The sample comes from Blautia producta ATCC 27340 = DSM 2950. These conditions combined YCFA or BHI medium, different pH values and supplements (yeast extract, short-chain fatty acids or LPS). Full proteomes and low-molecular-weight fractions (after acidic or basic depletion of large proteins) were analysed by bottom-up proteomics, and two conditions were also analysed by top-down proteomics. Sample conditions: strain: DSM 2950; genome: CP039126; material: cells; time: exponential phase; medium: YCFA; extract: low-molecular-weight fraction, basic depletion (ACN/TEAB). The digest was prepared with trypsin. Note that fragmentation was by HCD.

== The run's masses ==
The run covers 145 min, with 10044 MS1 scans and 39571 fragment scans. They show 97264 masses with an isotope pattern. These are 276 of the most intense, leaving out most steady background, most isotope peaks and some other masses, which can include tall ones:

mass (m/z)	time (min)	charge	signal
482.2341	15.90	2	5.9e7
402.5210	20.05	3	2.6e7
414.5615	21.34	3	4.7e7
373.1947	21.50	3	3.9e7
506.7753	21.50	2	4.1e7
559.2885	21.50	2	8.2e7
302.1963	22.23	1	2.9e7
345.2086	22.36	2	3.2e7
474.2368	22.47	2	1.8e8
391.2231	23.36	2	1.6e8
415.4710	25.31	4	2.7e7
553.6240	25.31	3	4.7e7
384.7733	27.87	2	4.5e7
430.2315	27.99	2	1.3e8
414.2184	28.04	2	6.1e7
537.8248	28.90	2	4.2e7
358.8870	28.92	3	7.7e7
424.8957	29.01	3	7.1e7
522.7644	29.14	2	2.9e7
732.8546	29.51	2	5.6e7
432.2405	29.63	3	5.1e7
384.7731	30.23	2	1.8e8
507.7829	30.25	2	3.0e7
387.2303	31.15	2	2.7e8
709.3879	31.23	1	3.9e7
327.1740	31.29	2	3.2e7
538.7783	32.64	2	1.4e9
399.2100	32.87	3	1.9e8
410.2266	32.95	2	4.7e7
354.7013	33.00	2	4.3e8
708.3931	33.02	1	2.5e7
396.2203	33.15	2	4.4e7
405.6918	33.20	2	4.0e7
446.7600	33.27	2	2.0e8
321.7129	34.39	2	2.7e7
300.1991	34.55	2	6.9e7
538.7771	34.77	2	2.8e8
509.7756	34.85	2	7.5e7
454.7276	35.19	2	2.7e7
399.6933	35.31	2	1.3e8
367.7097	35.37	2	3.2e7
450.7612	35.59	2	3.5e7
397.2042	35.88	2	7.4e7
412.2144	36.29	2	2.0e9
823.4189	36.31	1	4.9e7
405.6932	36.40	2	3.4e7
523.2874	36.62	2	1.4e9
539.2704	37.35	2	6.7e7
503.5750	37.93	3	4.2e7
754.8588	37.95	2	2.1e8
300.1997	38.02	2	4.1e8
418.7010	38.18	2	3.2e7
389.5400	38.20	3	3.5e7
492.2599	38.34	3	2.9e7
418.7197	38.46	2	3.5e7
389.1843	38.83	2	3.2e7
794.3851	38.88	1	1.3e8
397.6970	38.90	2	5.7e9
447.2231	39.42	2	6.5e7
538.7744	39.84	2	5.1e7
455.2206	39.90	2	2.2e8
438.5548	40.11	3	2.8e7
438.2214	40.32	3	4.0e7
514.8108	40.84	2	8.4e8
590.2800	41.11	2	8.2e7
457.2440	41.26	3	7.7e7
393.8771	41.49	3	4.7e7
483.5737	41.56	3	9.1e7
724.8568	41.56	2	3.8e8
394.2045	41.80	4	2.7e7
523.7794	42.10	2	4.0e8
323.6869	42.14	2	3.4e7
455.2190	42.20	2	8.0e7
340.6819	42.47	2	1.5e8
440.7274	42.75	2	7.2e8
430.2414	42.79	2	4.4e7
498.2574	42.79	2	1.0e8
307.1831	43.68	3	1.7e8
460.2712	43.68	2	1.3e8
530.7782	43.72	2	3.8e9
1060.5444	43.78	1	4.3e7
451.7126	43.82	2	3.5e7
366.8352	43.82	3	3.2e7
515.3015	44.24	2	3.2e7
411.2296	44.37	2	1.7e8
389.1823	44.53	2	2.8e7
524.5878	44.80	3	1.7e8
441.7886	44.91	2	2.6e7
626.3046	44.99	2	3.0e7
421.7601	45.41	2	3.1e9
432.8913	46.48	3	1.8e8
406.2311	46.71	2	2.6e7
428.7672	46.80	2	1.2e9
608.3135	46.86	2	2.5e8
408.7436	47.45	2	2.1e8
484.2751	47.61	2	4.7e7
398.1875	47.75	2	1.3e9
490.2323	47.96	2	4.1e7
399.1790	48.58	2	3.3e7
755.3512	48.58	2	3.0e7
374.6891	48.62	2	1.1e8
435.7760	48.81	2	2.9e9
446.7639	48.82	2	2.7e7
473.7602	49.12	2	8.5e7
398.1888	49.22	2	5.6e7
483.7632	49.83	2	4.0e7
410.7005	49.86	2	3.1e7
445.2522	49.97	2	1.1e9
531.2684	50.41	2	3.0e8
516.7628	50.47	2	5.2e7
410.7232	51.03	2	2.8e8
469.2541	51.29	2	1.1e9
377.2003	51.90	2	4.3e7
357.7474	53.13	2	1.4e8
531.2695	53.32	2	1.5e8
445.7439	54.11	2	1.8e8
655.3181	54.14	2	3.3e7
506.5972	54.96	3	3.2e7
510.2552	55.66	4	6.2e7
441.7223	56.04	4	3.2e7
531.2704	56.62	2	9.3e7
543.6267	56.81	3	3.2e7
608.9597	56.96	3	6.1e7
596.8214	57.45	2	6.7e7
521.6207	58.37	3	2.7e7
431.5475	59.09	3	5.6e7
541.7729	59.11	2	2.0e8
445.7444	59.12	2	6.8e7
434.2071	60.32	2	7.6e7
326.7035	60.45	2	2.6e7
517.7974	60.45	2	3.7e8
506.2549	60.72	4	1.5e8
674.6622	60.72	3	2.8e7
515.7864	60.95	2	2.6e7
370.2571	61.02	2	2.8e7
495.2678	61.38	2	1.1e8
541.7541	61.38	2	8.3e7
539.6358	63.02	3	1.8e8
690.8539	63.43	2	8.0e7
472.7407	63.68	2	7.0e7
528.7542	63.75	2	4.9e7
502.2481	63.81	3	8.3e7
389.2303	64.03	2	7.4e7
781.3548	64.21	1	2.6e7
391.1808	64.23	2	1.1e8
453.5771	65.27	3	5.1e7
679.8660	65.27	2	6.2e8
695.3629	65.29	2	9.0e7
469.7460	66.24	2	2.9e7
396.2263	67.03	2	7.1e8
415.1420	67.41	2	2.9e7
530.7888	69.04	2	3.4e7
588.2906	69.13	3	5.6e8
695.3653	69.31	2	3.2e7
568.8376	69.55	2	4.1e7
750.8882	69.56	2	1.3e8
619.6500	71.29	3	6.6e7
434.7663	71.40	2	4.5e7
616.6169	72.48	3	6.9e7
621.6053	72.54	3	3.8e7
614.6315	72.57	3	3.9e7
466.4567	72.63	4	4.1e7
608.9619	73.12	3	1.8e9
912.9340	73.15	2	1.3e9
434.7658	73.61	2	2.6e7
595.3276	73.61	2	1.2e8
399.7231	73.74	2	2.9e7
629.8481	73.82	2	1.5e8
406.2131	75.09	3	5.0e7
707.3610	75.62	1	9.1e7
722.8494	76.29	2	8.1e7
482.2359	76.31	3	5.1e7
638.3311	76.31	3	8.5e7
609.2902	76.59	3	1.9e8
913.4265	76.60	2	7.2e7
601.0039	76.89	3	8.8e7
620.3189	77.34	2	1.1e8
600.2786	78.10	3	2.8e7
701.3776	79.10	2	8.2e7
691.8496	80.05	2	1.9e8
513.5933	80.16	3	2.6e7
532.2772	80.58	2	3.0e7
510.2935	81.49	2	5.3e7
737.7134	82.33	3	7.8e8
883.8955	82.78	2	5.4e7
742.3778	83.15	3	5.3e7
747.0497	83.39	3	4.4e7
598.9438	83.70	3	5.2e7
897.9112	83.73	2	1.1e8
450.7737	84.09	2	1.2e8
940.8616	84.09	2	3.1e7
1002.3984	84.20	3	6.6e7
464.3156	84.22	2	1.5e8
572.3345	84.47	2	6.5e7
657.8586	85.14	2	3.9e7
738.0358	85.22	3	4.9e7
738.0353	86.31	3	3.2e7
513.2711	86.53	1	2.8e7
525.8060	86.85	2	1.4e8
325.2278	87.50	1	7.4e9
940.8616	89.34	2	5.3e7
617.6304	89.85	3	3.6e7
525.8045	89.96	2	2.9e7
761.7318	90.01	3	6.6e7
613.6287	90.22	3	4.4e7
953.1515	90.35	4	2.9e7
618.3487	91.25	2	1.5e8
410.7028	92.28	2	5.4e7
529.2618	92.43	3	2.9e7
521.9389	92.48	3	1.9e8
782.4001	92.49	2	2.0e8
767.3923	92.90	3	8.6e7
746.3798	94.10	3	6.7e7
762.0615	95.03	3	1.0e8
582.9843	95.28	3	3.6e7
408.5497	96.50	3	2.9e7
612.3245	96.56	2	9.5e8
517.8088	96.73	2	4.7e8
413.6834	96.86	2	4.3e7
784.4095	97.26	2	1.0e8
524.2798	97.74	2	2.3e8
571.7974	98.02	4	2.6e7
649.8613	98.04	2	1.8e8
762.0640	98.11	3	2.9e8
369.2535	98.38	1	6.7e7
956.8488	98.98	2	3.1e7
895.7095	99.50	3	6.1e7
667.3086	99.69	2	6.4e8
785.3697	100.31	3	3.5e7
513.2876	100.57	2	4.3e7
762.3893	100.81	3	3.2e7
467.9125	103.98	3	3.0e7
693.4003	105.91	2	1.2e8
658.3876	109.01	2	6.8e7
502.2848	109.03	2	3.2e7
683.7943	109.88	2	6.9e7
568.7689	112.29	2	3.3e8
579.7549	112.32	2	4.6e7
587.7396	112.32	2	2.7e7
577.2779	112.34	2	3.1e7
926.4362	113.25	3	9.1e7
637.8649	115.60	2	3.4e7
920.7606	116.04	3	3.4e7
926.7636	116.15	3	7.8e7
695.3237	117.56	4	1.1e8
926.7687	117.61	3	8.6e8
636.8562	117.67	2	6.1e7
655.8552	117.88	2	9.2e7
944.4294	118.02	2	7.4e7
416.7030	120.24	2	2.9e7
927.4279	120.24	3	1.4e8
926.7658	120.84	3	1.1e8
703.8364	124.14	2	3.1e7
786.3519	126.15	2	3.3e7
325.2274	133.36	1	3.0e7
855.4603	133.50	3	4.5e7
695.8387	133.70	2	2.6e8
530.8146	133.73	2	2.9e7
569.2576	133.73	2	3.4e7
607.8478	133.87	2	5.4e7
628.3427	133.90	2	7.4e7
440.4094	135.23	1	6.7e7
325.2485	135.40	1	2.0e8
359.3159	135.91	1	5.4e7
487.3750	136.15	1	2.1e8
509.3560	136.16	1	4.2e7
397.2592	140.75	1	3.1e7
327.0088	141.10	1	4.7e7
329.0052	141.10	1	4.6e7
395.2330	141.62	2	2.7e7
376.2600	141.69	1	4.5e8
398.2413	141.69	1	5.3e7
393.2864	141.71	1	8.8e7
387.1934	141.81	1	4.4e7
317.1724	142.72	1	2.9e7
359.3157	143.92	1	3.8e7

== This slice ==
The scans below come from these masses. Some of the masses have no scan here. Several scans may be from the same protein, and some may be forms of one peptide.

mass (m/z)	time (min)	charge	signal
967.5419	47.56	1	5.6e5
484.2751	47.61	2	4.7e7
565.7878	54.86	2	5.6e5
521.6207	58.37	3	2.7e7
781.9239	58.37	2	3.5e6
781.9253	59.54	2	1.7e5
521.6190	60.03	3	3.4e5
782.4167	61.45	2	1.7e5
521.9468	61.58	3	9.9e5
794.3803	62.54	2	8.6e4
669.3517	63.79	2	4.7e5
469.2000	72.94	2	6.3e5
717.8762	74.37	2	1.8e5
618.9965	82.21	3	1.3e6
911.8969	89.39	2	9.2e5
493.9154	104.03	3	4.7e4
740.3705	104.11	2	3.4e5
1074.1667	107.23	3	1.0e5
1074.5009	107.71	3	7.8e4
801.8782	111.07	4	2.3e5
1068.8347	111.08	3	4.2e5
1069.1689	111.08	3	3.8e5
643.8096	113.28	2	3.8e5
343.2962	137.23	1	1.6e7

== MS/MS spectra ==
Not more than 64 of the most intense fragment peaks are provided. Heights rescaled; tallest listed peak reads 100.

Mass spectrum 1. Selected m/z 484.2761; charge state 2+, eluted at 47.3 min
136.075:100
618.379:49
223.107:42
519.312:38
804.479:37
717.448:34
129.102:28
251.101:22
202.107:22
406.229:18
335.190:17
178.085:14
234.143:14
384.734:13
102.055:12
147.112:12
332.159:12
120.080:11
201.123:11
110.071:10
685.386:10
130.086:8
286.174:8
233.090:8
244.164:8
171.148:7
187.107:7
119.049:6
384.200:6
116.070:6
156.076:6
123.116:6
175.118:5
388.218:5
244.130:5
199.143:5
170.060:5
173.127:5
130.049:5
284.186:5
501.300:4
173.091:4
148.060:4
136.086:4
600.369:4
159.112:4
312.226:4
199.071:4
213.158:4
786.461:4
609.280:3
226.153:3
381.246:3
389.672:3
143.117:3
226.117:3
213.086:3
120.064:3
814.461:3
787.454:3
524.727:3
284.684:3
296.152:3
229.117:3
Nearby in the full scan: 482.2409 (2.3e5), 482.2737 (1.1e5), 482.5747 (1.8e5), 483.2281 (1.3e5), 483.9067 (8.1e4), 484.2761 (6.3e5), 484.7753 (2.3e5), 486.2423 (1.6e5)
Matches:
1) YSVVLATSK	very high, 99%
Protein: DNA-directed RNA polymerase subunit omega (rpoZ, A0ABX6J3U9)
Fragment ions:
129.102 → y1-H2O
130.086 → y1-NH3
136.075 → immonium Y
147.112 → y1
159.112 → internal SV-CO
171.148 → internal VV-CO
173.091 → internal AT
187.107 → internal SV
199.143 → internal VV
213.158 → internal VL
223.107 → a2
233.090 → b2-H2O
234.143 → y2
251.101 → b2
286.174 → internal SVV
312.226 → internal VVL
332.159 → b3-H2O
335.190 → y3
388.218 → y4-H2O
406.229 → y4
501.300 → y5-H2O
519.312 → y5
600.369 → y6-H2O
618.379 → y6
717.448 → y7
786.461 → y8-H2O
787.454 → y8-NH3
804.479 → y8

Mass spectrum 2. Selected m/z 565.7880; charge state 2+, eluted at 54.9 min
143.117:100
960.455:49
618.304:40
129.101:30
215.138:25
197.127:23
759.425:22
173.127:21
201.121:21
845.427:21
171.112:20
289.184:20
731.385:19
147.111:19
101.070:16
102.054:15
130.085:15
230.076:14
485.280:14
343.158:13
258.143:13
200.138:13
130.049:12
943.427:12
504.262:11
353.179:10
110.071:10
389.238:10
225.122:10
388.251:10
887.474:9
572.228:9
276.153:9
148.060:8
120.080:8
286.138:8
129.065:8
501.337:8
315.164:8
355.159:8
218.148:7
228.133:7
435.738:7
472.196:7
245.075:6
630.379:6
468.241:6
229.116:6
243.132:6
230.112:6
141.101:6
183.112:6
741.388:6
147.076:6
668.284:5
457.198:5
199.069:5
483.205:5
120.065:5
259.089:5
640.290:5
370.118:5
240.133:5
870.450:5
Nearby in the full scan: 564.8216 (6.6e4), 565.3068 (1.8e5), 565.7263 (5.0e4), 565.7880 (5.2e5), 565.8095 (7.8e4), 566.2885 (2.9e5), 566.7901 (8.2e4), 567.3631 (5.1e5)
Matches:
1) GIDNINDIEK	very high, 99%
Protein: Ribosome maturation factor RimM (rimM, A0ABX6J251)
Fragment ions:
102.054 → immonium E
129.101 → y1-H2O
130.085 → y1-NH3
143.117 → a2
147.111 → y1
171.112 → b2
200.138 → internal NI-CO
201.121 → internal ID-CO
215.138 → internal IE-CO
225.122 → internal IE-H2O
228.133 → internal NI
229.116 → internal ID
230.076 → internal DN
243.132 → internal IE
258.143 → a3
276.153 → y2
286.138 → b3
343.158 → internal IDN
389.238 → y3
457.198 → internal DNIN
504.262 → y4
618.304 → y5
731.385 → y6
845.427 → y7
943.427 → y8-NH3
960.455 → y8

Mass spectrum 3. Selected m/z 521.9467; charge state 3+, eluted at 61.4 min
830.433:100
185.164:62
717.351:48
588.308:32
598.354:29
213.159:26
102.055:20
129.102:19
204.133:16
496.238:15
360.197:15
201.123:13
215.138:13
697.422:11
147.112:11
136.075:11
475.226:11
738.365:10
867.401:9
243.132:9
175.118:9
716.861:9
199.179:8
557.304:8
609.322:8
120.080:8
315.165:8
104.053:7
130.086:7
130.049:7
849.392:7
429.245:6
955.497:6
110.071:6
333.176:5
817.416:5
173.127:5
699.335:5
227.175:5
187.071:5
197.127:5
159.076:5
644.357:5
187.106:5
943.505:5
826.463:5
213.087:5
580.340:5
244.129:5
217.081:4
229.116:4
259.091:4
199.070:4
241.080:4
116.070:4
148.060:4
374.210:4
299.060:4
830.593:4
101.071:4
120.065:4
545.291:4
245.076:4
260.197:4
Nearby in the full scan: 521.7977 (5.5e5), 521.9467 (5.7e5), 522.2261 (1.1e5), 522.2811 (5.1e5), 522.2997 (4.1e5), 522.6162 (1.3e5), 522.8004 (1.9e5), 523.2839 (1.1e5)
Matches:
1) KPLSTAVEEIYQ(deam)GK	very high, 99%
Protein: DNA-directed RNA polymerase subunit omega (rpoZ, A0ABX6J3U9)
Fragment ions:
102.055 → immonium E
129.102 → y1-H2O
130.086 → y1-NH3
136.075 → immonium Y
147.112 → y1
187.106 → y2-NH3
204.133 → y2
315.165 → y3-H2O
333.176 → y3
475.226 → y8-NH3²⁺
496.238 → y4
580.340 → b6-H2O
598.354 → b6
609.322 → y5
697.422 → b7
738.365 → y6
826.463 → b8
849.392 → y7-H2O
867.401 → y7
955.497 → b9

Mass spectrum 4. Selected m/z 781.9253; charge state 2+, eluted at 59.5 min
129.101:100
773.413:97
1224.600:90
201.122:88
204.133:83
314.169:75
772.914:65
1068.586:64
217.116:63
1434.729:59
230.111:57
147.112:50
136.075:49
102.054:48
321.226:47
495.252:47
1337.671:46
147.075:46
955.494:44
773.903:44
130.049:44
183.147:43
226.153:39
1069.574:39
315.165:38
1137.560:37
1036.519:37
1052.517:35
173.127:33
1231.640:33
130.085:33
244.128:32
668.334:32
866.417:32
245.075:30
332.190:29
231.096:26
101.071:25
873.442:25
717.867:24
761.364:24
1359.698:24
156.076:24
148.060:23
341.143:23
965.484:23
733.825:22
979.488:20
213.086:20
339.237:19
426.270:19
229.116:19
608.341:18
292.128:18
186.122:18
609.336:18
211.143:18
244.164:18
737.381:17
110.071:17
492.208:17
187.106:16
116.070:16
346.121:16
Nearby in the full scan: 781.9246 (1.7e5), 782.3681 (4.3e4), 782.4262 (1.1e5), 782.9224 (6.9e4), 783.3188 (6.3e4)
Compared with scan 3, the neutral mass is about 0.98 Da lighter. The peaks in common include that scan's b9, y1 and y2. Moved by the same mass: scan 3's y3 to 332.190, y4 to 495.252, y5 to 608.341, y6 to 737.381, y7 to 866.417.
Matches:
1) KPLSTAVEEIYQGK	very high, 99%
Protein: DNA-directed RNA polymerase subunit omega (rpoZ, A0ABX6J3U9)
Fragment ions:
101.071 → immonium Q
102.054 → immonium E
129.101 → y1-H2O
130.085 → y1-NH3
136.075 → immonium Y
147.112 → y1
173.127 → internal LS-CO
183.147 → internal PL-CO
186.122 → y2-H2O
187.106 → y2-NH3
201.122 → internal LS
204.133 → y2
211.143 → internal PL
226.153 → b2
229.116 → internal VE
292.128 → internal YQ
315.165 → y3-NH3
321.226 → b3-H2O
332.190 → y3
339.237 → b3
426.270 → b4
495.252 → y4
608.341 → y5
717.867 → y13²⁺
737.381 → y6
772.914 → p-H2O²⁺
773.413 → p-NH3²⁺
866.417 → y7
955.494 → b9
965.484 → y8
1036.519 → y9
1068.586 → b10
1137.560 → y10
1224.600 → y11
1231.640 → b11
1337.671 → y12
1359.698 → b12
1434.729 → y13

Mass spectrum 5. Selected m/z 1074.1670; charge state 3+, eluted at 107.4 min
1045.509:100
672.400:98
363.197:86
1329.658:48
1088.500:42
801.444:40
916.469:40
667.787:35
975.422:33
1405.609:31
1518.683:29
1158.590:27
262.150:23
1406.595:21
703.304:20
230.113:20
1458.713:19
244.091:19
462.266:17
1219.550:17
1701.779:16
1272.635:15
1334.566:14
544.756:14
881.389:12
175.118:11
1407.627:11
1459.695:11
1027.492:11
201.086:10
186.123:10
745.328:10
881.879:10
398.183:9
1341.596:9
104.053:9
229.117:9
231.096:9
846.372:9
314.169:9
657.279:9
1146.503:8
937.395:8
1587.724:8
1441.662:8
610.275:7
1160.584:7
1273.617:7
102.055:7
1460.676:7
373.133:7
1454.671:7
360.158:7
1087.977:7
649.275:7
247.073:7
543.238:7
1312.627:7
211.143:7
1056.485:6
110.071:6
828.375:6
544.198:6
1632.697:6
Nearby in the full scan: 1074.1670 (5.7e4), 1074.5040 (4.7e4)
Matches:
1) M(ox)IHPSYTELMDAINEEGNIEDEPLVTSR via the M+1 peak	very high, 98%
Protein: DNA-directed RNA polymerase subunit omega (rpoZ, A0ABX6J3U9)
Fragment ions:
102.055 → immonium E
104.053 → immonium M
110.071 → immonium H
175.118 → y1
211.143 → internal PL
231.096 → internal TE
244.091 → internal NE
247.073 → internal MD
262.150 → y2
360.158 → internal LMD
363.197 → y3
373.133 → internal NEE
398.183 → b3
462.266 → y4
544.756 → b9²⁺
610.275 → b10²⁺
667.787 → b11²⁺
672.400 → y6
703.304 → b12²⁺
745.328 → b6
801.444 → y7
828.375 → b7-H2O
846.372 → b7
881.389 → b15²⁺
916.469 → y8
937.395 → b16-NH3²⁺
975.422 → b8
1027.492 → y9-H2O
1045.509 → y9
1087.977 → b19²⁺
1088.500 → b9
1158.590 → y10
1219.550 → b10
1272.635 → y11
1312.627 → y12-NH3
1329.658 → y12
1334.566 → b11
1405.609 → b12
1441.662 → y13-NH3
1458.713 → y13
1518.683 → b13
1587.724 → y14
1701.779 → y15

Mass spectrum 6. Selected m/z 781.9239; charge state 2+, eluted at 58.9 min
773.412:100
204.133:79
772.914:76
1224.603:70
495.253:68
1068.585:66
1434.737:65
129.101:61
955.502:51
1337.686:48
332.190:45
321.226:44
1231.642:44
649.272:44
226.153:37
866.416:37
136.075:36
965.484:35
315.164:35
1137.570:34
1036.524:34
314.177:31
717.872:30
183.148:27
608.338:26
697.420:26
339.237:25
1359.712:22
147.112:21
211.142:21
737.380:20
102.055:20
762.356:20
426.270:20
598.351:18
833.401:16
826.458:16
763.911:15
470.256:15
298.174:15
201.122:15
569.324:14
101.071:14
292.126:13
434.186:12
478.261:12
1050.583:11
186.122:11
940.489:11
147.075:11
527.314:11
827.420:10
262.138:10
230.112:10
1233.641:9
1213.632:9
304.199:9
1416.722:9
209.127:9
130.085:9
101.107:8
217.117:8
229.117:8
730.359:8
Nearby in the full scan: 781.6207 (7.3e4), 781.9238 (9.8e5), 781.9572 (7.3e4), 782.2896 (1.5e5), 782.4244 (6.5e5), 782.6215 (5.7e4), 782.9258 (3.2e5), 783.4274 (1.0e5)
The same precursor as scan 4. Shared peaks include scan 4's y7, y8, y9, y10, y11, y12, y13 and y13²⁺.
Matches:
1) KPLSTAVEEIYQGK	very high, 99%
Protein: DNA-directed RNA polymerase subunit omega (rpoZ, A0ABX6J3U9)
Fragment ions:
101.071 → immonium Q
101.107 → a1
102.055 → immonium E
129.101 → y1-H2O
130.085 → y1-NH3
136.075 → immonium Y
147.112 → y1
183.148 → internal PL-CO
186.122 → y2-H2O
201.122 → internal LS
204.133 → y2
209.127 → b2-NH3
211.142 → internal PL
226.153 → b2
229.117 → internal VE
292.126 → internal YQ
298.174 → internal PLS
315.164 → y3-NH3
321.226 → b3-H2O
332.190 → y3
339.237 → b3
426.270 → b4
470.256 → internal PLSTA
495.253 → y4
527.314 → b5
569.324 → internal PLSTAV
598.351 → b6
608.338 → y5
697.420 → b7
717.872 → y13²⁺
737.380 → y6
772.914 → p-H2O²⁺
773.412 → p-NH3²⁺
826.458 → b8
866.416 → y7
955.502 → b9
965.484 → y8
1036.524 → y9
1050.583 → b10-H2O
1068.585 → b10
1137.570 → y10
1213.632 → b11-H2O
1224.603 → y11
1231.642 → b11
1337.686 → y12
1359.712 → b12
1416.722 → b13
1434.737 → y13

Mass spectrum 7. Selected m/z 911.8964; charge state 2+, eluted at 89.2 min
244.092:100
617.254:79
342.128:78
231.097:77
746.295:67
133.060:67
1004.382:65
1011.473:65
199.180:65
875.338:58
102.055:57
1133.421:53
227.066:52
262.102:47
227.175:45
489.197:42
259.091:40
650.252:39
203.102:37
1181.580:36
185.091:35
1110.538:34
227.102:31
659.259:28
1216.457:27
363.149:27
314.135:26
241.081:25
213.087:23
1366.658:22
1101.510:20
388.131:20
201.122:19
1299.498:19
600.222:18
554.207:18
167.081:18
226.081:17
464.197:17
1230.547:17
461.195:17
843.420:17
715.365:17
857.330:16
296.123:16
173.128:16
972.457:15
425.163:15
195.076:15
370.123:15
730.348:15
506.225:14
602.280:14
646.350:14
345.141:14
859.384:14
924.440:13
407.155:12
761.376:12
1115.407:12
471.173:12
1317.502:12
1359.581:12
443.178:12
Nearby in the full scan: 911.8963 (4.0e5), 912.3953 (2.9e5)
Matches:
1) ILPEDFQEEEETTEN	very high, 99%
Protein: DNA-directed RNA polymerase subunit omega (rpoZ, A0ABX6J3U9)
Fragment ions:
102.055 → immonium E
133.060 → y1
199.180 → a2
227.175 → b2
244.092 → y2-H2O
262.102 → y2
342.128 → internal PED
345.141 → y3-H2O
363.149 → y3
370.123 → internal EEE-H2O
388.131 → internal EEE
464.197 → y4
489.197 → internal PEDF
617.254 → internal PEDFQ
715.365 → b6
746.295 → internal PEDFQE
843.420 → b7
972.457 → b8
1101.510 → b9
1230.547 → b10
1359.581 → b11

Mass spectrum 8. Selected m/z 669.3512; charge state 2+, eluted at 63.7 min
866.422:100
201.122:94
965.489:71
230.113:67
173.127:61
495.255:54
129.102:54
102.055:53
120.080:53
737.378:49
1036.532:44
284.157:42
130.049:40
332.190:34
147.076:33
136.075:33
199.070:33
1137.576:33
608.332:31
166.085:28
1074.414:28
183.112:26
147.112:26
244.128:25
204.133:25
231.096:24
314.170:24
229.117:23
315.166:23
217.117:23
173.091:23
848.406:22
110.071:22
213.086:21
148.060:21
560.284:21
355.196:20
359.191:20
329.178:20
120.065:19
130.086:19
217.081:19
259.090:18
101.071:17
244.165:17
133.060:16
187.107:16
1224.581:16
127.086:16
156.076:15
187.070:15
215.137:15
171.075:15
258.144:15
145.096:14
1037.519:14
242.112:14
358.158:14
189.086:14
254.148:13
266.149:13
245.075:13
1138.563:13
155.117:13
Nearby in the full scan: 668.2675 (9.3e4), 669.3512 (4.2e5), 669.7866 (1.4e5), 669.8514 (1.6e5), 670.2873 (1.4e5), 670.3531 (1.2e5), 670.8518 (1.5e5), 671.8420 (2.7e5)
Compared with scan 6, the neutral mass is about 225.15 Da lighter. Shared peaks include scan 6's y3, y4, y5, y6, y7, y8, y9 and y10. Moved by the same mass: scan 6's b4 to 201.122 (b2 here).
Matches:
1) LSTAVEEIYQGK	very high, 99%
Protein: DNA-directed RNA polymerase subunit omega (rpoZ, A0ABX6J3U9)
Fragment ions:
101.071 → immonium Q
102.055 → immonium E
129.102 → y1-H2O
130.086 → y1-NH3
136.075 → immonium Y
145.096 → internal TA-CO
147.112 → y1
171.075 → internal ST-H2O
173.091 → internal TA
173.127 → a2
183.112 → b2-H2O
187.107 → y2-NH3
189.086 → internal ST
201.122 → b2
204.133 → y2
229.117 → internal VE
231.096 → internal EE-CO
259.090 → internal EE
284.157 → b3-H2O
315.166 → y3-NH3
332.190 → y3
355.196 → b4-H2O
358.158 → internal VEE
359.191 → internal STAV
495.255 → y4
560.284 → y10-H2O²⁺
608.332 → y5
737.378 → y6
848.406 → y7-H2O
866.422 → y7
965.489 → y8
1036.532 → y9
1137.576 → y10

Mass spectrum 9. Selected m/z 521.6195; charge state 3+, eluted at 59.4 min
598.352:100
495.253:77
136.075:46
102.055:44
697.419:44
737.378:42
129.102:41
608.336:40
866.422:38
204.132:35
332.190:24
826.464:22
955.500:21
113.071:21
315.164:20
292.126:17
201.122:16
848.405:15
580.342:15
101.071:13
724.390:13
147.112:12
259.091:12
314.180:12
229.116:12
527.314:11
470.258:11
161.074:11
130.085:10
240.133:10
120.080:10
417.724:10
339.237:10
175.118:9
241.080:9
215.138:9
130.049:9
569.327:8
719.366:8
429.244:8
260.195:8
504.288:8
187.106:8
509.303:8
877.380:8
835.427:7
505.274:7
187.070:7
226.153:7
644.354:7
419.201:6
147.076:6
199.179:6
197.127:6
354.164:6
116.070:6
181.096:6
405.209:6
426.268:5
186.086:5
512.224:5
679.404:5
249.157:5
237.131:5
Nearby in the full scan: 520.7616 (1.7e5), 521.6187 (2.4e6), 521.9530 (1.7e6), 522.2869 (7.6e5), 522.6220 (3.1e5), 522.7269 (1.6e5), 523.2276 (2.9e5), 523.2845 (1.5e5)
The same neutral mass as scan 4, in a different charge state and at about the same time. Shared peaks include scan 4's b9, y1, y2, y3, y4, y5, y6 and y7.
Matches:
1) KPLSTAVEEIYQGK	very high, 99%
Protein: DNA-directed RNA polymerase subunit omega (rpoZ, A0ABX6J3U9)
Fragment ions:
101.071 → immonium Q
102.055 → immonium E
129.102 → y1-H2O
130.085 → y1-NH3
136.075 → immonium Y
147.112 → y1
186.086 → internal QG
187.106 → y2-NH3
201.122 → internal LS
204.132 → y2
226.153 → b2
229.116 → internal VE
241.080 → internal EE-H2O
259.091 → internal EE
292.126 → internal YQ
314.180 → y3-H2O
315.164 → y3-NH3
332.190 → y3
339.237 → b3
405.209 → internal IYQ
426.268 → b4
470.258 → internal PLSTA
495.253 → y4
509.303 → b5-H2O
527.314 → b5
569.327 → internal PLSTAV
580.342 → b6-H2O
598.352 → b6
608.336 → y5
679.404 → b7-H2O
697.419 → b7
719.366 → y6-H2O
737.378 → y6
826.464 → b8
848.405 → y7-H2O
866.422 → y7
955.500 → b9

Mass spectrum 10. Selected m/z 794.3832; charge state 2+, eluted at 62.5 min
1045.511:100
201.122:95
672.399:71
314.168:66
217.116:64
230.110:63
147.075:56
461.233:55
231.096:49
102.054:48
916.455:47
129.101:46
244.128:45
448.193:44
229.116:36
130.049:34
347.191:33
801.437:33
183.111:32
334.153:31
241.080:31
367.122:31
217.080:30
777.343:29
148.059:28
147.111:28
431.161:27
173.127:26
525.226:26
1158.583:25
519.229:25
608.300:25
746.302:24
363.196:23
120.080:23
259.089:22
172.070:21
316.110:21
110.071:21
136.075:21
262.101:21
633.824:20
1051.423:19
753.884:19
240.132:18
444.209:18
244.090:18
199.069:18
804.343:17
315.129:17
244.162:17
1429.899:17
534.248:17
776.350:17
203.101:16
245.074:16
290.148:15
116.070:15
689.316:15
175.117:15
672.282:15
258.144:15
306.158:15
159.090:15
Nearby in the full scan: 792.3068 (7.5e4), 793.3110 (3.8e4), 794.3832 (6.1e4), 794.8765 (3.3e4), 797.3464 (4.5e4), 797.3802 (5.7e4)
Matches:
1) EEGNIEDEPLVTSR	very high, 99%
Protein: DNA-directed RNA polymerase subunit omega (rpoZ, A0ABX6J3U9)
Fragment ions:
102.054 → a1
175.117 → y1
231.096 → a2
241.080 → b2-H2O
259.089 → b2
316.110 → b3
363.196 → y3
525.226 → b5-H2O
672.282 → b6
672.399 → y6
801.437 → y7
916.455 → y8
1045.511 → y9
1158.583 → y10

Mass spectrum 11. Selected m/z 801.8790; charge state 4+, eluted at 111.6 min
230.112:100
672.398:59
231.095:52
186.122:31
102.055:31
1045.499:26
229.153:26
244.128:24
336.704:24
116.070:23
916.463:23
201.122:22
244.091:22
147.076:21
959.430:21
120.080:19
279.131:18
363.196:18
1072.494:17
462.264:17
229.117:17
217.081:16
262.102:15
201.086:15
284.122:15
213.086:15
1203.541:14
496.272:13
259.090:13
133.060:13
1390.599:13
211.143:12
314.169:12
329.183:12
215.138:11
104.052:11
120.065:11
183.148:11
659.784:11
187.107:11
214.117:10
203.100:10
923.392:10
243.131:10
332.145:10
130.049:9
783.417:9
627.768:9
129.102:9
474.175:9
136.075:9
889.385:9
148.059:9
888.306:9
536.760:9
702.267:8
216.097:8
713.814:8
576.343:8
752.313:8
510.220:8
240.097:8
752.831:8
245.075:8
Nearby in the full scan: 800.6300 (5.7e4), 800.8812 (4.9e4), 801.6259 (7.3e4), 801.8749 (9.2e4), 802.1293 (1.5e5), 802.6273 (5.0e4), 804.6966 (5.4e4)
Matches:
1) MIHPSYTELMDAINEEGNIEDEPLVTSR via the M+1 peak	high, 85%
2) other	very low, 15%
Protein: DNA-directed RNA polymerase subunit omega (rpoZ, A0ABX6J3U9)
Fragment ions:
102.055 → immonium E
104.052 → immonium M
136.075 → immonium Y
336.704 → y6²⁺
363.196 → y3
462.264 → y4
536.760 → b9²⁺
659.784 → b11²⁺
672.398 → y6
783.417 → y7-H2O
916.463 → y8
959.430 → b8
1045.499 → y9
1072.494 → b9
1203.541 → b10

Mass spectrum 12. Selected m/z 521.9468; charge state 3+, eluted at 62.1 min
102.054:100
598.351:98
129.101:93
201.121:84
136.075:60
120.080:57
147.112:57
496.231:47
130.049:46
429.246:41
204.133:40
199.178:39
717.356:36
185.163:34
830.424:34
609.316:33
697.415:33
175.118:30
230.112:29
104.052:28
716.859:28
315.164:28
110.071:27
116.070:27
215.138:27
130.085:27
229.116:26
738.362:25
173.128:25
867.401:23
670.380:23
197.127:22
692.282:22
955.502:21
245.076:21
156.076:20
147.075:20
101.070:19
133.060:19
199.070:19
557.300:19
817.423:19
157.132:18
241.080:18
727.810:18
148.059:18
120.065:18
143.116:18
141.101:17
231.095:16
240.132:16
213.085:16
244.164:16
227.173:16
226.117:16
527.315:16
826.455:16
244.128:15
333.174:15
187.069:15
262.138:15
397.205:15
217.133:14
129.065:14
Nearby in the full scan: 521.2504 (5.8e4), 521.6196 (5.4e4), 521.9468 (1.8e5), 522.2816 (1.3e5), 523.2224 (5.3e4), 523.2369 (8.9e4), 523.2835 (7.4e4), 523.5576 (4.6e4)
Same precursor as scan 3. Recurring here: that scan's b9, y1, y2, y3, y4, y5, y6 and y7.
Matches:
1) KPLSTAVEEIYQ(deam)GK	very high, 99%
Protein: DNA-directed RNA polymerase subunit omega (rpoZ, A0ABX6J3U9)
Fragment ions:
102.054 → immonium E
129.101 → y1-H2O
130.085 → y1-NH3
136.075 → immonium Y
147.112 → y1
204.133 → y2
315.164 → y3-H2O
333.174 → y3
496.231 → y4
527.315 → b5
598.351 → b6
609.316 → y5
697.415 → b7
738.362 → y6
826.455 → b8
867.401 → y7
955.502 → b9

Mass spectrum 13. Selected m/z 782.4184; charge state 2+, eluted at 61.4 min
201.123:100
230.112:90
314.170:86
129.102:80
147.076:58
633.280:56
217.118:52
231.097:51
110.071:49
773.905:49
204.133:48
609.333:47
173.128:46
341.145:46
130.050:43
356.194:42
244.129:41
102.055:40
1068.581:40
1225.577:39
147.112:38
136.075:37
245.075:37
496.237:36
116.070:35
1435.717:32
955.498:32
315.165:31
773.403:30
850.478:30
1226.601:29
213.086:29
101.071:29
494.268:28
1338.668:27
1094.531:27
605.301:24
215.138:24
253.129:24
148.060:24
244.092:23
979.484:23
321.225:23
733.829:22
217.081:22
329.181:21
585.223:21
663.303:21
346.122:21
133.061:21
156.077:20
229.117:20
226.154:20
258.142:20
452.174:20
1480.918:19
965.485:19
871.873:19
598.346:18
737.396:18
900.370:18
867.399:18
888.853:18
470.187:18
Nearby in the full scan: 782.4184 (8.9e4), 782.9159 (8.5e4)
The same neutral mass as scan 12, at another charge. Shared peaks include scan 12's b6, b9, y1, y2, y4 and y7.
Matches:
1) KPLSTAVEEIYQ(deam)GK	very high, 98%
Protein: DNA-directed RNA polymerase subunit omega (rpoZ, A0ABX6J3U9)
Fragment ions:
102.055 → immonium E
129.102 → y1-H2O
136.075 → immonium Y
147.112 → y1
204.133 → y2
226.154 → b2
315.165 → y3-H2O
321.225 → b3-H2O
496.237 → y4
598.346 → b6
609.333 → y5
773.403 → p-H2O²⁺
773.905 → p-NH3²⁺
867.399 → y7
955.498 → b9
1068.581 → b10
1225.577 → y11
1338.668 → y12
1435.717 → y13

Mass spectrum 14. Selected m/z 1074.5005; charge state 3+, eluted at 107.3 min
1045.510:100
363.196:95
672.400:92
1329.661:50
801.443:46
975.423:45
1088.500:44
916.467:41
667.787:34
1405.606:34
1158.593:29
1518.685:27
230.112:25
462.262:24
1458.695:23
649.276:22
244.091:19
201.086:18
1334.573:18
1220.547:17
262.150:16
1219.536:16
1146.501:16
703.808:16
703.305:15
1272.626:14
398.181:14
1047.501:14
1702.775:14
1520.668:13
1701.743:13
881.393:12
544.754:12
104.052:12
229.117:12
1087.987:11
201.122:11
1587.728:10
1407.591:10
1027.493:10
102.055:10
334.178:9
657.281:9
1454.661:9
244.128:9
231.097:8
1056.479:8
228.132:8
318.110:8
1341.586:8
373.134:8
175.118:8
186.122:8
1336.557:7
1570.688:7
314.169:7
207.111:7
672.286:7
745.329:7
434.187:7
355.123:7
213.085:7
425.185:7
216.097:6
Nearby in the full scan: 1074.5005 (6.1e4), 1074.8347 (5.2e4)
Matches:
1) M(ox)IHPSYTELMDAINEEGNIEDEPLVTSR via the M+2 peak	very high, 98%
Protein: DNA-directed RNA polymerase subunit omega (rpoZ, A0ABX6J3U9)
Fragment ions:
102.055 → immonium E
104.052 → immonium M
175.118 → y1
201.122 → internal VT
213.085 → internal TE-H2O
216.097 → internal NE-CO
228.132 → internal IN
231.097 → internal TE
244.091 → internal NE
262.150 → y2
318.110 → internal MDA
355.123 → internal NEE-H2O
363.196 → y3
373.134 → internal NEE
398.181 → b3
462.262 → y4
544.754 → b9²⁺
667.787 → b11²⁺
672.400 → y6
703.305 → b12²⁺
703.808 → b12²⁺ isotope
745.329 → b6
801.443 → y7
881.393 → b15²⁺
916.467 → y8
975.423 → b8
1027.493 → y9-H2O
1045.510 → y9
1087.987 → b19²⁺
1088.500 → b9
1158.593 → y10
1219.536 → b10
1220.547 → b10 isotope
1272.626 → y11
1329.661 → y12
1334.573 → b11
1405.606 → b12
1458.695 → y13
1518.685 → b13
1587.728 → y14

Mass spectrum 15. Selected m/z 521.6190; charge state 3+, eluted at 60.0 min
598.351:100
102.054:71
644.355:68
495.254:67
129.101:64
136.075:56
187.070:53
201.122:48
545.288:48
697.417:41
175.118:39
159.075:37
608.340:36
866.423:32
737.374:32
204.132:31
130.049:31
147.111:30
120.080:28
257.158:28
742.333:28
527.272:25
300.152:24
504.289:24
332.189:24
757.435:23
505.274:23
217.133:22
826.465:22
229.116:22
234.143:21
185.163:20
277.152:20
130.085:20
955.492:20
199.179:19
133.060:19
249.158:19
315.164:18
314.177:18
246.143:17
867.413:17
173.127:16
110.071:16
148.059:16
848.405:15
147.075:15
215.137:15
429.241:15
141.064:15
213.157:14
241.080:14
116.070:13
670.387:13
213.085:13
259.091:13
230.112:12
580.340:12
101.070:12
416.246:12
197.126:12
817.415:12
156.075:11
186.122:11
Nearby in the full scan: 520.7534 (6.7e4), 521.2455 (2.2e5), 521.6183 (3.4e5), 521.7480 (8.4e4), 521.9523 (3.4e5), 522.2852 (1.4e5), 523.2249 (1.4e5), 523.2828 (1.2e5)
Same neutral mass as scan 4, at another charge and at about the same time. The peaks in common include that scan's b9, y1, y2, y3, y4, y5, y6 and y7.
Matches:
1) KPLSTAVEEIYQGK	very high, 99%
Protein: DNA-directed RNA polymerase subunit omega (rpoZ, A0ABX6J3U9)
Fragment ions:
101.070 → immonium Q
102.054 → immonium E
129.101 → y1-H2O
130.085 → y1-NH3
136.075 → immonium Y
147.111 → y1
186.122 → y2-H2O
204.132 → y2
300.152 → internal AVE
314.177 → y3-H2O
315.164 → y3-NH3
332.189 → y3
495.254 → y4
580.340 → b6-H2O
598.351 → b6
608.340 → y5
697.417 → b7
737.374 → y6
826.465 → b8
848.405 → y7-H2O
866.423 → y7
955.492 → b9

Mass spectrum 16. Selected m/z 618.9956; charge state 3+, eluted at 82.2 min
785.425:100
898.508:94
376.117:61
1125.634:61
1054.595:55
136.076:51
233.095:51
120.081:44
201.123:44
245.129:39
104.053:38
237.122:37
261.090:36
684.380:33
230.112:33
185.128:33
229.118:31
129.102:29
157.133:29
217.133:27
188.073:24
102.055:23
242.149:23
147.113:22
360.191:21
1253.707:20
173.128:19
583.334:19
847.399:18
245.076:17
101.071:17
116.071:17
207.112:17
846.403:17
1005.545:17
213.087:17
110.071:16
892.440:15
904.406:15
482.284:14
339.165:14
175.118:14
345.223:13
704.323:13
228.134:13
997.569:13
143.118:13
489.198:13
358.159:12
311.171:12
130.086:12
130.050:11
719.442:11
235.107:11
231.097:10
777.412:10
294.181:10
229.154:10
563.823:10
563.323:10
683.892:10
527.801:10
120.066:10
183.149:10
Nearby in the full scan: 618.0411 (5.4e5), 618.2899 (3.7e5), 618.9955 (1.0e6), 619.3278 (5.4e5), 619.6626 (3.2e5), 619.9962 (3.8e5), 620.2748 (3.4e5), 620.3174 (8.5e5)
Matches:
1) MEDLLQAGVITTTHGIR	very high, 99%
Protein: Ribosome maturation factor RimM (rimM, A0ABX6J251)
Fragment ions:
101.071 → immonium Q
102.055 → immonium E
104.053 → immonium M
110.071 → immonium H
175.118 → y1
201.123 → internal DL-CO
228.134 → internal AGV
229.118 → internal DL
233.095 → a2
242.149 → internal LQ
245.076 → internal ED
261.090 → b2
345.223 → y3
358.159 → internal EDL
376.117 → b3
482.284 → y4
489.198 → b4
527.801 → y10²⁺
563.323 → y11²⁺
563.823 → y11²⁺ isotope
583.334 → y5
683.892 → y13²⁺
684.380 → y6
785.425 → y7
898.508 → y8
997.569 → y9
1054.595 → y10
1125.634 → y11
1253.707 → y12

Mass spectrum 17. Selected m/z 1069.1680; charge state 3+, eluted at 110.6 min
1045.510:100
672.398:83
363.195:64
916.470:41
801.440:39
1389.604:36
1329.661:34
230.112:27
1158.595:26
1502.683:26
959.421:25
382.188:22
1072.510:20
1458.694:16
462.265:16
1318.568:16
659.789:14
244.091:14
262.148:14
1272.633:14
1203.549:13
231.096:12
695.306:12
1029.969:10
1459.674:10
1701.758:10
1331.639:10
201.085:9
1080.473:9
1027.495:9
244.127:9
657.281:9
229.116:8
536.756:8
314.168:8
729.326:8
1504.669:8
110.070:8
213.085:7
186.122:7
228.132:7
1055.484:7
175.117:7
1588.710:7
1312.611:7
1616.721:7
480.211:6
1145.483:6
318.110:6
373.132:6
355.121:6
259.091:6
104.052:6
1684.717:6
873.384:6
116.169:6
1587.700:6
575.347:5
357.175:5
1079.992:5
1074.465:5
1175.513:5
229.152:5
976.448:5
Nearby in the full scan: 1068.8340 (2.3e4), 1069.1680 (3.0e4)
Matches:
1) MIHPSYTELMDAINEEGNIEDEPLVTSR via the M+2 peak	very high, 99%
Protein: DNA-directed RNA polymerase subunit omega (rpoZ, A0ABX6J3U9)
Fragment ions:
104.052 → immonium M
110.070 → immonium H
175.117 → y1
213.085 → internal TE-H2O
228.132 → internal IN
231.096 → internal TE
244.091 → internal NE
259.091 → internal EE
262.148 → y2
318.110 → internal MDA
355.121 → internal NEE-H2O
357.175 → internal INE
363.195 → y3
373.132 → internal NEE
382.188 → b3
462.265 → y4
480.211 → b8²⁺
536.756 → b9²⁺
575.347 → y5
659.789 → b11²⁺
672.398 → y6
695.306 → b12²⁺
729.326 → b6
801.440 → y7
873.384 → b15²⁺
916.470 → y8
959.421 → b8
1027.495 → y9-H2O
1045.510 → y9
1072.510 → b9
1079.992 → b19²⁺
1158.595 → y10
1203.549 → b10
1272.633 → y11
1312.611 → y12-NH3
1318.568 → b11
1329.661 → y12
1389.604 → b12
1458.694 → y13
1502.683 → b13
1616.721 → b14
1701.758 → y15

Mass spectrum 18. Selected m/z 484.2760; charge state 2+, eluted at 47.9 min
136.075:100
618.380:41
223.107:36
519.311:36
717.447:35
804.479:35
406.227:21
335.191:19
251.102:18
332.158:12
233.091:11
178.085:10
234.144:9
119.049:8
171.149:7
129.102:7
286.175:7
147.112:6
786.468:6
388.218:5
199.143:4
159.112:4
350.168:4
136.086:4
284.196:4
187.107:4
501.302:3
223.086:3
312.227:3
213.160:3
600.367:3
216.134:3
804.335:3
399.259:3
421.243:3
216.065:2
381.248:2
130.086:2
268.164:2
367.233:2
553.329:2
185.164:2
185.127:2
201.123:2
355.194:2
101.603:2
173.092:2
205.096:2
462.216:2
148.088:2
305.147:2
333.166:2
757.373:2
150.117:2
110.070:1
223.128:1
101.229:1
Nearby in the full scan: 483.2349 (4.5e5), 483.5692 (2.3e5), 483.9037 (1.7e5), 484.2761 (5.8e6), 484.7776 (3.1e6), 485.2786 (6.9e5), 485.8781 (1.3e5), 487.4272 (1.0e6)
The same precursor as scan 1. Recurring here: scan 1's y1, y2, y3, y4, y5, y6, y7 and y8.
Matches:
1) YSVVLATSK	very high, 99%
Protein: DNA-directed RNA polymerase subunit omega (rpoZ, A0ABX6J3U9)
Fragment ions:
129.102 → y1-H2O
130.086 → y1-NH3
136.075 → immonium Y
147.112 → y1
159.112 → internal SV-CO
171.149 → internal VV-CO
173.092 → internal AT
185.127 → internal LA
185.164 → internal VL-CO
187.107 → internal SV
199.143 → internal VV
213.160 → internal VL
216.134 → y2-H2O
223.107 → a2
233.091 → b2-H2O
234.144 → y2
251.102 → b2
268.164 → internal SVV-H2O
284.196 → internal VLA
286.175 → internal SVV
312.227 → internal VVL
332.158 → b3-H2O
335.191 → y3
350.168 → b3
388.218 → y4-H2O
399.259 → internal SVVL
406.227 → y4
501.302 → y5-H2O
519.311 → y5
600.367 → y6-H2O
618.380 → y6
717.447 → y7
786.468 → y8-H2O
804.479 → y8

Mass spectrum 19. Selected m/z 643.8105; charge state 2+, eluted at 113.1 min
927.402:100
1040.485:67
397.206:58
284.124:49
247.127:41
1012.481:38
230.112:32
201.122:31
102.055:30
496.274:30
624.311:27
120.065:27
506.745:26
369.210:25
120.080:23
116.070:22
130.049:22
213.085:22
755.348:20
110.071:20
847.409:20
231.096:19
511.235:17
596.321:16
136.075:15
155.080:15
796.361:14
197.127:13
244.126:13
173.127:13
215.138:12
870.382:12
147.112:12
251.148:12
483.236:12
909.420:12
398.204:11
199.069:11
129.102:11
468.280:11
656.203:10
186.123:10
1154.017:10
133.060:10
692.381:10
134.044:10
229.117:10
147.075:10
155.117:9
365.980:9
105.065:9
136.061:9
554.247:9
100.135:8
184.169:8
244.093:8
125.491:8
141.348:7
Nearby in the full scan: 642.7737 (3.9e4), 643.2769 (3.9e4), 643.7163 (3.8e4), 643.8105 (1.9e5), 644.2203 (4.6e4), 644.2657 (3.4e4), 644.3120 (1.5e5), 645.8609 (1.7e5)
Matches:
1) MEIHLMDGLLD	very high, 99%
Protein: Ribosome maturation factor RimM (rimM, A0ABX6J251)
Fragment ions:
102.055 → immonium E
110.071 → immonium H
134.044 → y1
229.117 → y2-H2O
247.127 → y2
483.236 → a4
511.235 → b4
596.321 → a5
624.311 → b5
755.348 → b6
870.382 → b7
927.402 → b8
1040.485 → b9

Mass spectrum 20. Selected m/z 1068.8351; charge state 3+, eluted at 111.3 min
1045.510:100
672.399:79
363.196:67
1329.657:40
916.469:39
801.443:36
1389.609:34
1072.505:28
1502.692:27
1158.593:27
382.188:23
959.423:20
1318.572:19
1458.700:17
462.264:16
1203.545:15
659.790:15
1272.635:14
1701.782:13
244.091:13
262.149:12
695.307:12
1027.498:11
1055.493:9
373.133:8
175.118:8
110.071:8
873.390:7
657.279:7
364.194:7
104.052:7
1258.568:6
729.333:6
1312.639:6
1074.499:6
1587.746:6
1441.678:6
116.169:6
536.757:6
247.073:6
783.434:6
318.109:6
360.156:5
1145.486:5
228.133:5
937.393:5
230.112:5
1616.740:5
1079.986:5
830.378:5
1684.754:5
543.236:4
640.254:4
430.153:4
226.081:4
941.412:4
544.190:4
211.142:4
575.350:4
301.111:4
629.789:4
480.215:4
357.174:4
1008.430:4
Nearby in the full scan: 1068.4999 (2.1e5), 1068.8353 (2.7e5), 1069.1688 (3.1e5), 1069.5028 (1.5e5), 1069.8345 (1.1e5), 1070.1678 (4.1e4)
Matches:
1) MIHPSYTELMDAINEEGNIEDEPLVTSR via the M+1 peak	very high, 99%
Protein: DNA-directed RNA polymerase subunit omega (rpoZ, A0ABX6J3U9)
Fragment ions:
104.052 → immonium M
110.071 → immonium H
175.118 → y1
211.142 → internal PL
226.081 → internal NE-H2O
228.133 → internal IN
244.091 → internal NE
247.073 → internal MD
262.149 → y2
301.111 → internal EGN
318.109 → internal MDA
357.174 → internal INE
360.156 → internal LMD
363.196 → y3
373.133 → internal NEE
382.188 → b3
430.153 → internal NEEG
462.264 → y4
480.215 → b8²⁺
536.757 → b9²⁺
575.350 → y5
659.790 → b11²⁺
672.399 → y6
695.307 → b12²⁺
729.333 → b6
783.434 → y7-H2O
801.443 → y7
830.378 → b7
873.390 → b15²⁺
916.469 → y8
941.412 → b8-H2O
959.423 → b8
1027.498 → y9-H2O
1045.510 → y9
1072.505 → b9
1079.986 → b19²⁺
1158.593 → y10
1203.545 → b10
1272.635 → y11
1312.639 → y12-NH3
1318.572 → b11
1329.657 → y12
1389.609 → b12
1441.678 → y13-NH3
1458.700 → y13
1502.692 → b13
1587.746 → y14
1616.740 → b14
1684.754 → y15-NH3
1701.782 → y15

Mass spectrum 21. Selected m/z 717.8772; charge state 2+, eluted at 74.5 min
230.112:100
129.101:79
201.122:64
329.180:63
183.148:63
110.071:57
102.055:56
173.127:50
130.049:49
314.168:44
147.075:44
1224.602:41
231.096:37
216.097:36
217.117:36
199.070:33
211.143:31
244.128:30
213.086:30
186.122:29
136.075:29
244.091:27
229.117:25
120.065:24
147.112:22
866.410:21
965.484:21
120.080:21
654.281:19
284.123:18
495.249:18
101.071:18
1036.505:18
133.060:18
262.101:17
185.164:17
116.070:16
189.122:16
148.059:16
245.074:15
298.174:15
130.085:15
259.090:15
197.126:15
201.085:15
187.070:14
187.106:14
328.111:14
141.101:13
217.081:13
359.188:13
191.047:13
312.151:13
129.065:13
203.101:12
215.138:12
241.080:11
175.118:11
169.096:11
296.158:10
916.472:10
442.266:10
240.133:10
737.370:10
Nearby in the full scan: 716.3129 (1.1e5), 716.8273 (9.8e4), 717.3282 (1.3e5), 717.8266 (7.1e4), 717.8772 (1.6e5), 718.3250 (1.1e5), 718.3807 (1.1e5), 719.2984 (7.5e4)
Relative to scan 8, the neutral mass is about 97.05 Da heavier. Recurring here: scan 8's y1, y4, y6, y7 and y8. Shifted by that mass: scan 8's b2 to 298.174 (b3 here).
Matches:
1) PLSTAVEEIYQGK	very high, 99%
Protein: DNA-directed RNA polymerase subunit omega (rpoZ, A0ABX6J3U9)
Fragment ions:
101.071 → immonium Q
102.055 → immonium E
129.101 → y1-H2O
130.085 → y1-NH3
136.075 → immonium Y
147.112 → y1
183.148 → a2
186.122 → y2-H2O
187.106 → y2-NH3
211.143 → b2
298.174 → b3
495.249 → y4
737.370 → y6
866.410 → y7
965.484 → y8
1036.505 → y9
1224.602 → y11

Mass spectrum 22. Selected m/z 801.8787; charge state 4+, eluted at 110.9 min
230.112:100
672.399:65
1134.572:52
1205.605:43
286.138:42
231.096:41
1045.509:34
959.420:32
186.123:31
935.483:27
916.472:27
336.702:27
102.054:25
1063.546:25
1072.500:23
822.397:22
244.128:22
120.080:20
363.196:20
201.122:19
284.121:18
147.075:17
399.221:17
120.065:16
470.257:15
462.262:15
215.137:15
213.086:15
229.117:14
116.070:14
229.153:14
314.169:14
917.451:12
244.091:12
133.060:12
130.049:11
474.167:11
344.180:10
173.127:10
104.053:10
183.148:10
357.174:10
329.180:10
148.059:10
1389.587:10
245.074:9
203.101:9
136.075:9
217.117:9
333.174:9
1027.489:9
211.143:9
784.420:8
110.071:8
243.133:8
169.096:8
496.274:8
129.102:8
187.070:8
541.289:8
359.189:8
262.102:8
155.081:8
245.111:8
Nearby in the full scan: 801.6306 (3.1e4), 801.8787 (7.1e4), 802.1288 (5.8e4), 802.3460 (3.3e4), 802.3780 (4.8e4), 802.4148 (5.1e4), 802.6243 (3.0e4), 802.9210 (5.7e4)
Matches:
1) MIHPSYTELMDAINEEGNIEDEPLVTSR via the M+1 peak	high, 85%
2) other	very low, 15%
Protein: DNA-directed RNA polymerase subunit omega (rpoZ, A0ABX6J3U9)
Fragment ions:
102.054 → immonium E
104.053 → immonium M
110.071 → immonium H
136.075 → immonium Y
336.702 → y6²⁺
344.180 → internal TEL
357.174 → internal INE
363.196 → y3
462.262 → y4
672.399 → y6
784.420 → y7-NH3
916.472 → y8
959.420 → b8
1027.489 → y9-H2O
1045.509 → y9
1072.500 → b9
1389.587 → b12

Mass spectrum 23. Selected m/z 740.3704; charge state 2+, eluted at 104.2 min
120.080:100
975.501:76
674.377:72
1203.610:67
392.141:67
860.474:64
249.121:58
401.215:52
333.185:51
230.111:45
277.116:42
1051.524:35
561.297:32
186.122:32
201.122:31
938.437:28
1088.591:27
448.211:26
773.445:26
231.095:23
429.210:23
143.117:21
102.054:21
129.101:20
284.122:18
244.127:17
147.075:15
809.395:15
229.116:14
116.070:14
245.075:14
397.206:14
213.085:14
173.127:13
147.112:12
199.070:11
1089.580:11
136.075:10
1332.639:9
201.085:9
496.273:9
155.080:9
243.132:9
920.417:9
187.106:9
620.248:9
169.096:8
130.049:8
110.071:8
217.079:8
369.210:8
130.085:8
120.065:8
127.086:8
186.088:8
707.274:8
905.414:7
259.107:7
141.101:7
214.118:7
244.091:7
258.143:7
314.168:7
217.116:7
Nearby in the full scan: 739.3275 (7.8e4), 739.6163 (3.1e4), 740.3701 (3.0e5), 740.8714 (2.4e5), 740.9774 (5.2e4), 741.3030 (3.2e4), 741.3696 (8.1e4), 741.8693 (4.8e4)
Matches:
1) FEDLDSVLLDTGR	very high, 99%
Protein: Ribosome maturation factor RimM (rimM, A0ABX6J251)
Fragment ions:
102.054 → immonium E
120.080 → immonium F
169.096 → internal SV-H2O
187.106 → internal SV
199.070 → internal DT-H2O
201.122 → internal DL-CO
217.079 → internal DT
229.116 → internal DL
245.075 → internal ED
249.121 → a2
259.107 → b2-H2O
277.116 → b2
333.185 → y3
392.141 → b3
448.211 → y4
561.297 → y5
620.248 → b5
674.377 → y6
707.274 → b6
773.445 → y7
860.474 → y8
975.501 → y9
1088.591 → y10
1203.610 → y11

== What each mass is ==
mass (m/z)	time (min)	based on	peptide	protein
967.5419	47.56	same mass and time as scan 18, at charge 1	YSVVLATSK	rpoZ
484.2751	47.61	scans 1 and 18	YSVVLATSK	rpoZ
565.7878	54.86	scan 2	GIDNINDIEK	rimM
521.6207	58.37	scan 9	KPLSTAVEEIYQGK	rpoZ
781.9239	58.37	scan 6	KPLSTAVEEIYQGK	rpoZ
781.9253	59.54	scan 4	KPLSTAVEEIYQGK	rpoZ
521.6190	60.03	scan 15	KPLSTAVEEIYQGK	rpoZ
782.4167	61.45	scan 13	KPLSTAVEEIYQ(deam)GK	rpoZ
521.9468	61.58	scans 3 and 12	KPLSTAVEEIYQ(deam)GK	rpoZ
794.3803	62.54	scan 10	EEGNIEDEPLVTSR	rpoZ
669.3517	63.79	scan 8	LSTAVEEIYQGK	rpoZ
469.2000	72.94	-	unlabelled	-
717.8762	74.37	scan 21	PLSTAVEEIYQGK	rpoZ
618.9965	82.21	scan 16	MEDLLQAGVITTTHGIR	rimM
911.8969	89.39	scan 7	ILPEDFQEEEETTEN	rpoZ
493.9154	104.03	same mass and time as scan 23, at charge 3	FEDLDSVLLDTGR	rimM
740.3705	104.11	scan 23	FEDLDSVLLDTGR	rimM
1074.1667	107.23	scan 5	M(ox)IHPSYTELMDAINEEGNIEDEPLVTSR via the M+1 peak	rpoZ
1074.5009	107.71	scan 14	M(ox)IHPSYTELMDAINEEGNIEDEPLVTSR via the M+2 peak	rpoZ
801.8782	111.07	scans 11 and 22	MIHPSYTELMDAINEEGNIEDEPLVTSR via the M+1 peak	rpoZ
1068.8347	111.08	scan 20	MIHPSYTELMDAINEEGNIEDEPLVTSR via the M+1 peak	rpoZ
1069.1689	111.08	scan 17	MIHPSYTELMDAINEEGNIEDEPLVTSR via the M+2 peak	rpoZ
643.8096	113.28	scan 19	MEIHLMDGLLD	rimM
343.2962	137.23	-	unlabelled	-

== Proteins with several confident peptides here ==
- Scans 1, 3, 4, 5, 6, 7, 8, 9, 10, 11, 12, 13, 14, 15, 17, 18, 20, 21 and 22: 7 peptides of DNA-directed RNA polymerase subunit omega (rpoZ, A0ABX6J3U9). These scans cover residues 1-37, 56-69 and 72-86 of its 86 residues.
- Scans 2, 16, 19 and 23: 4 peptides of Ribosome maturation factor RimM (rimM, A0ABX6J251). These scans cover residues 1-17, 32-44, 67-76 and 159-169 of its 169 residues.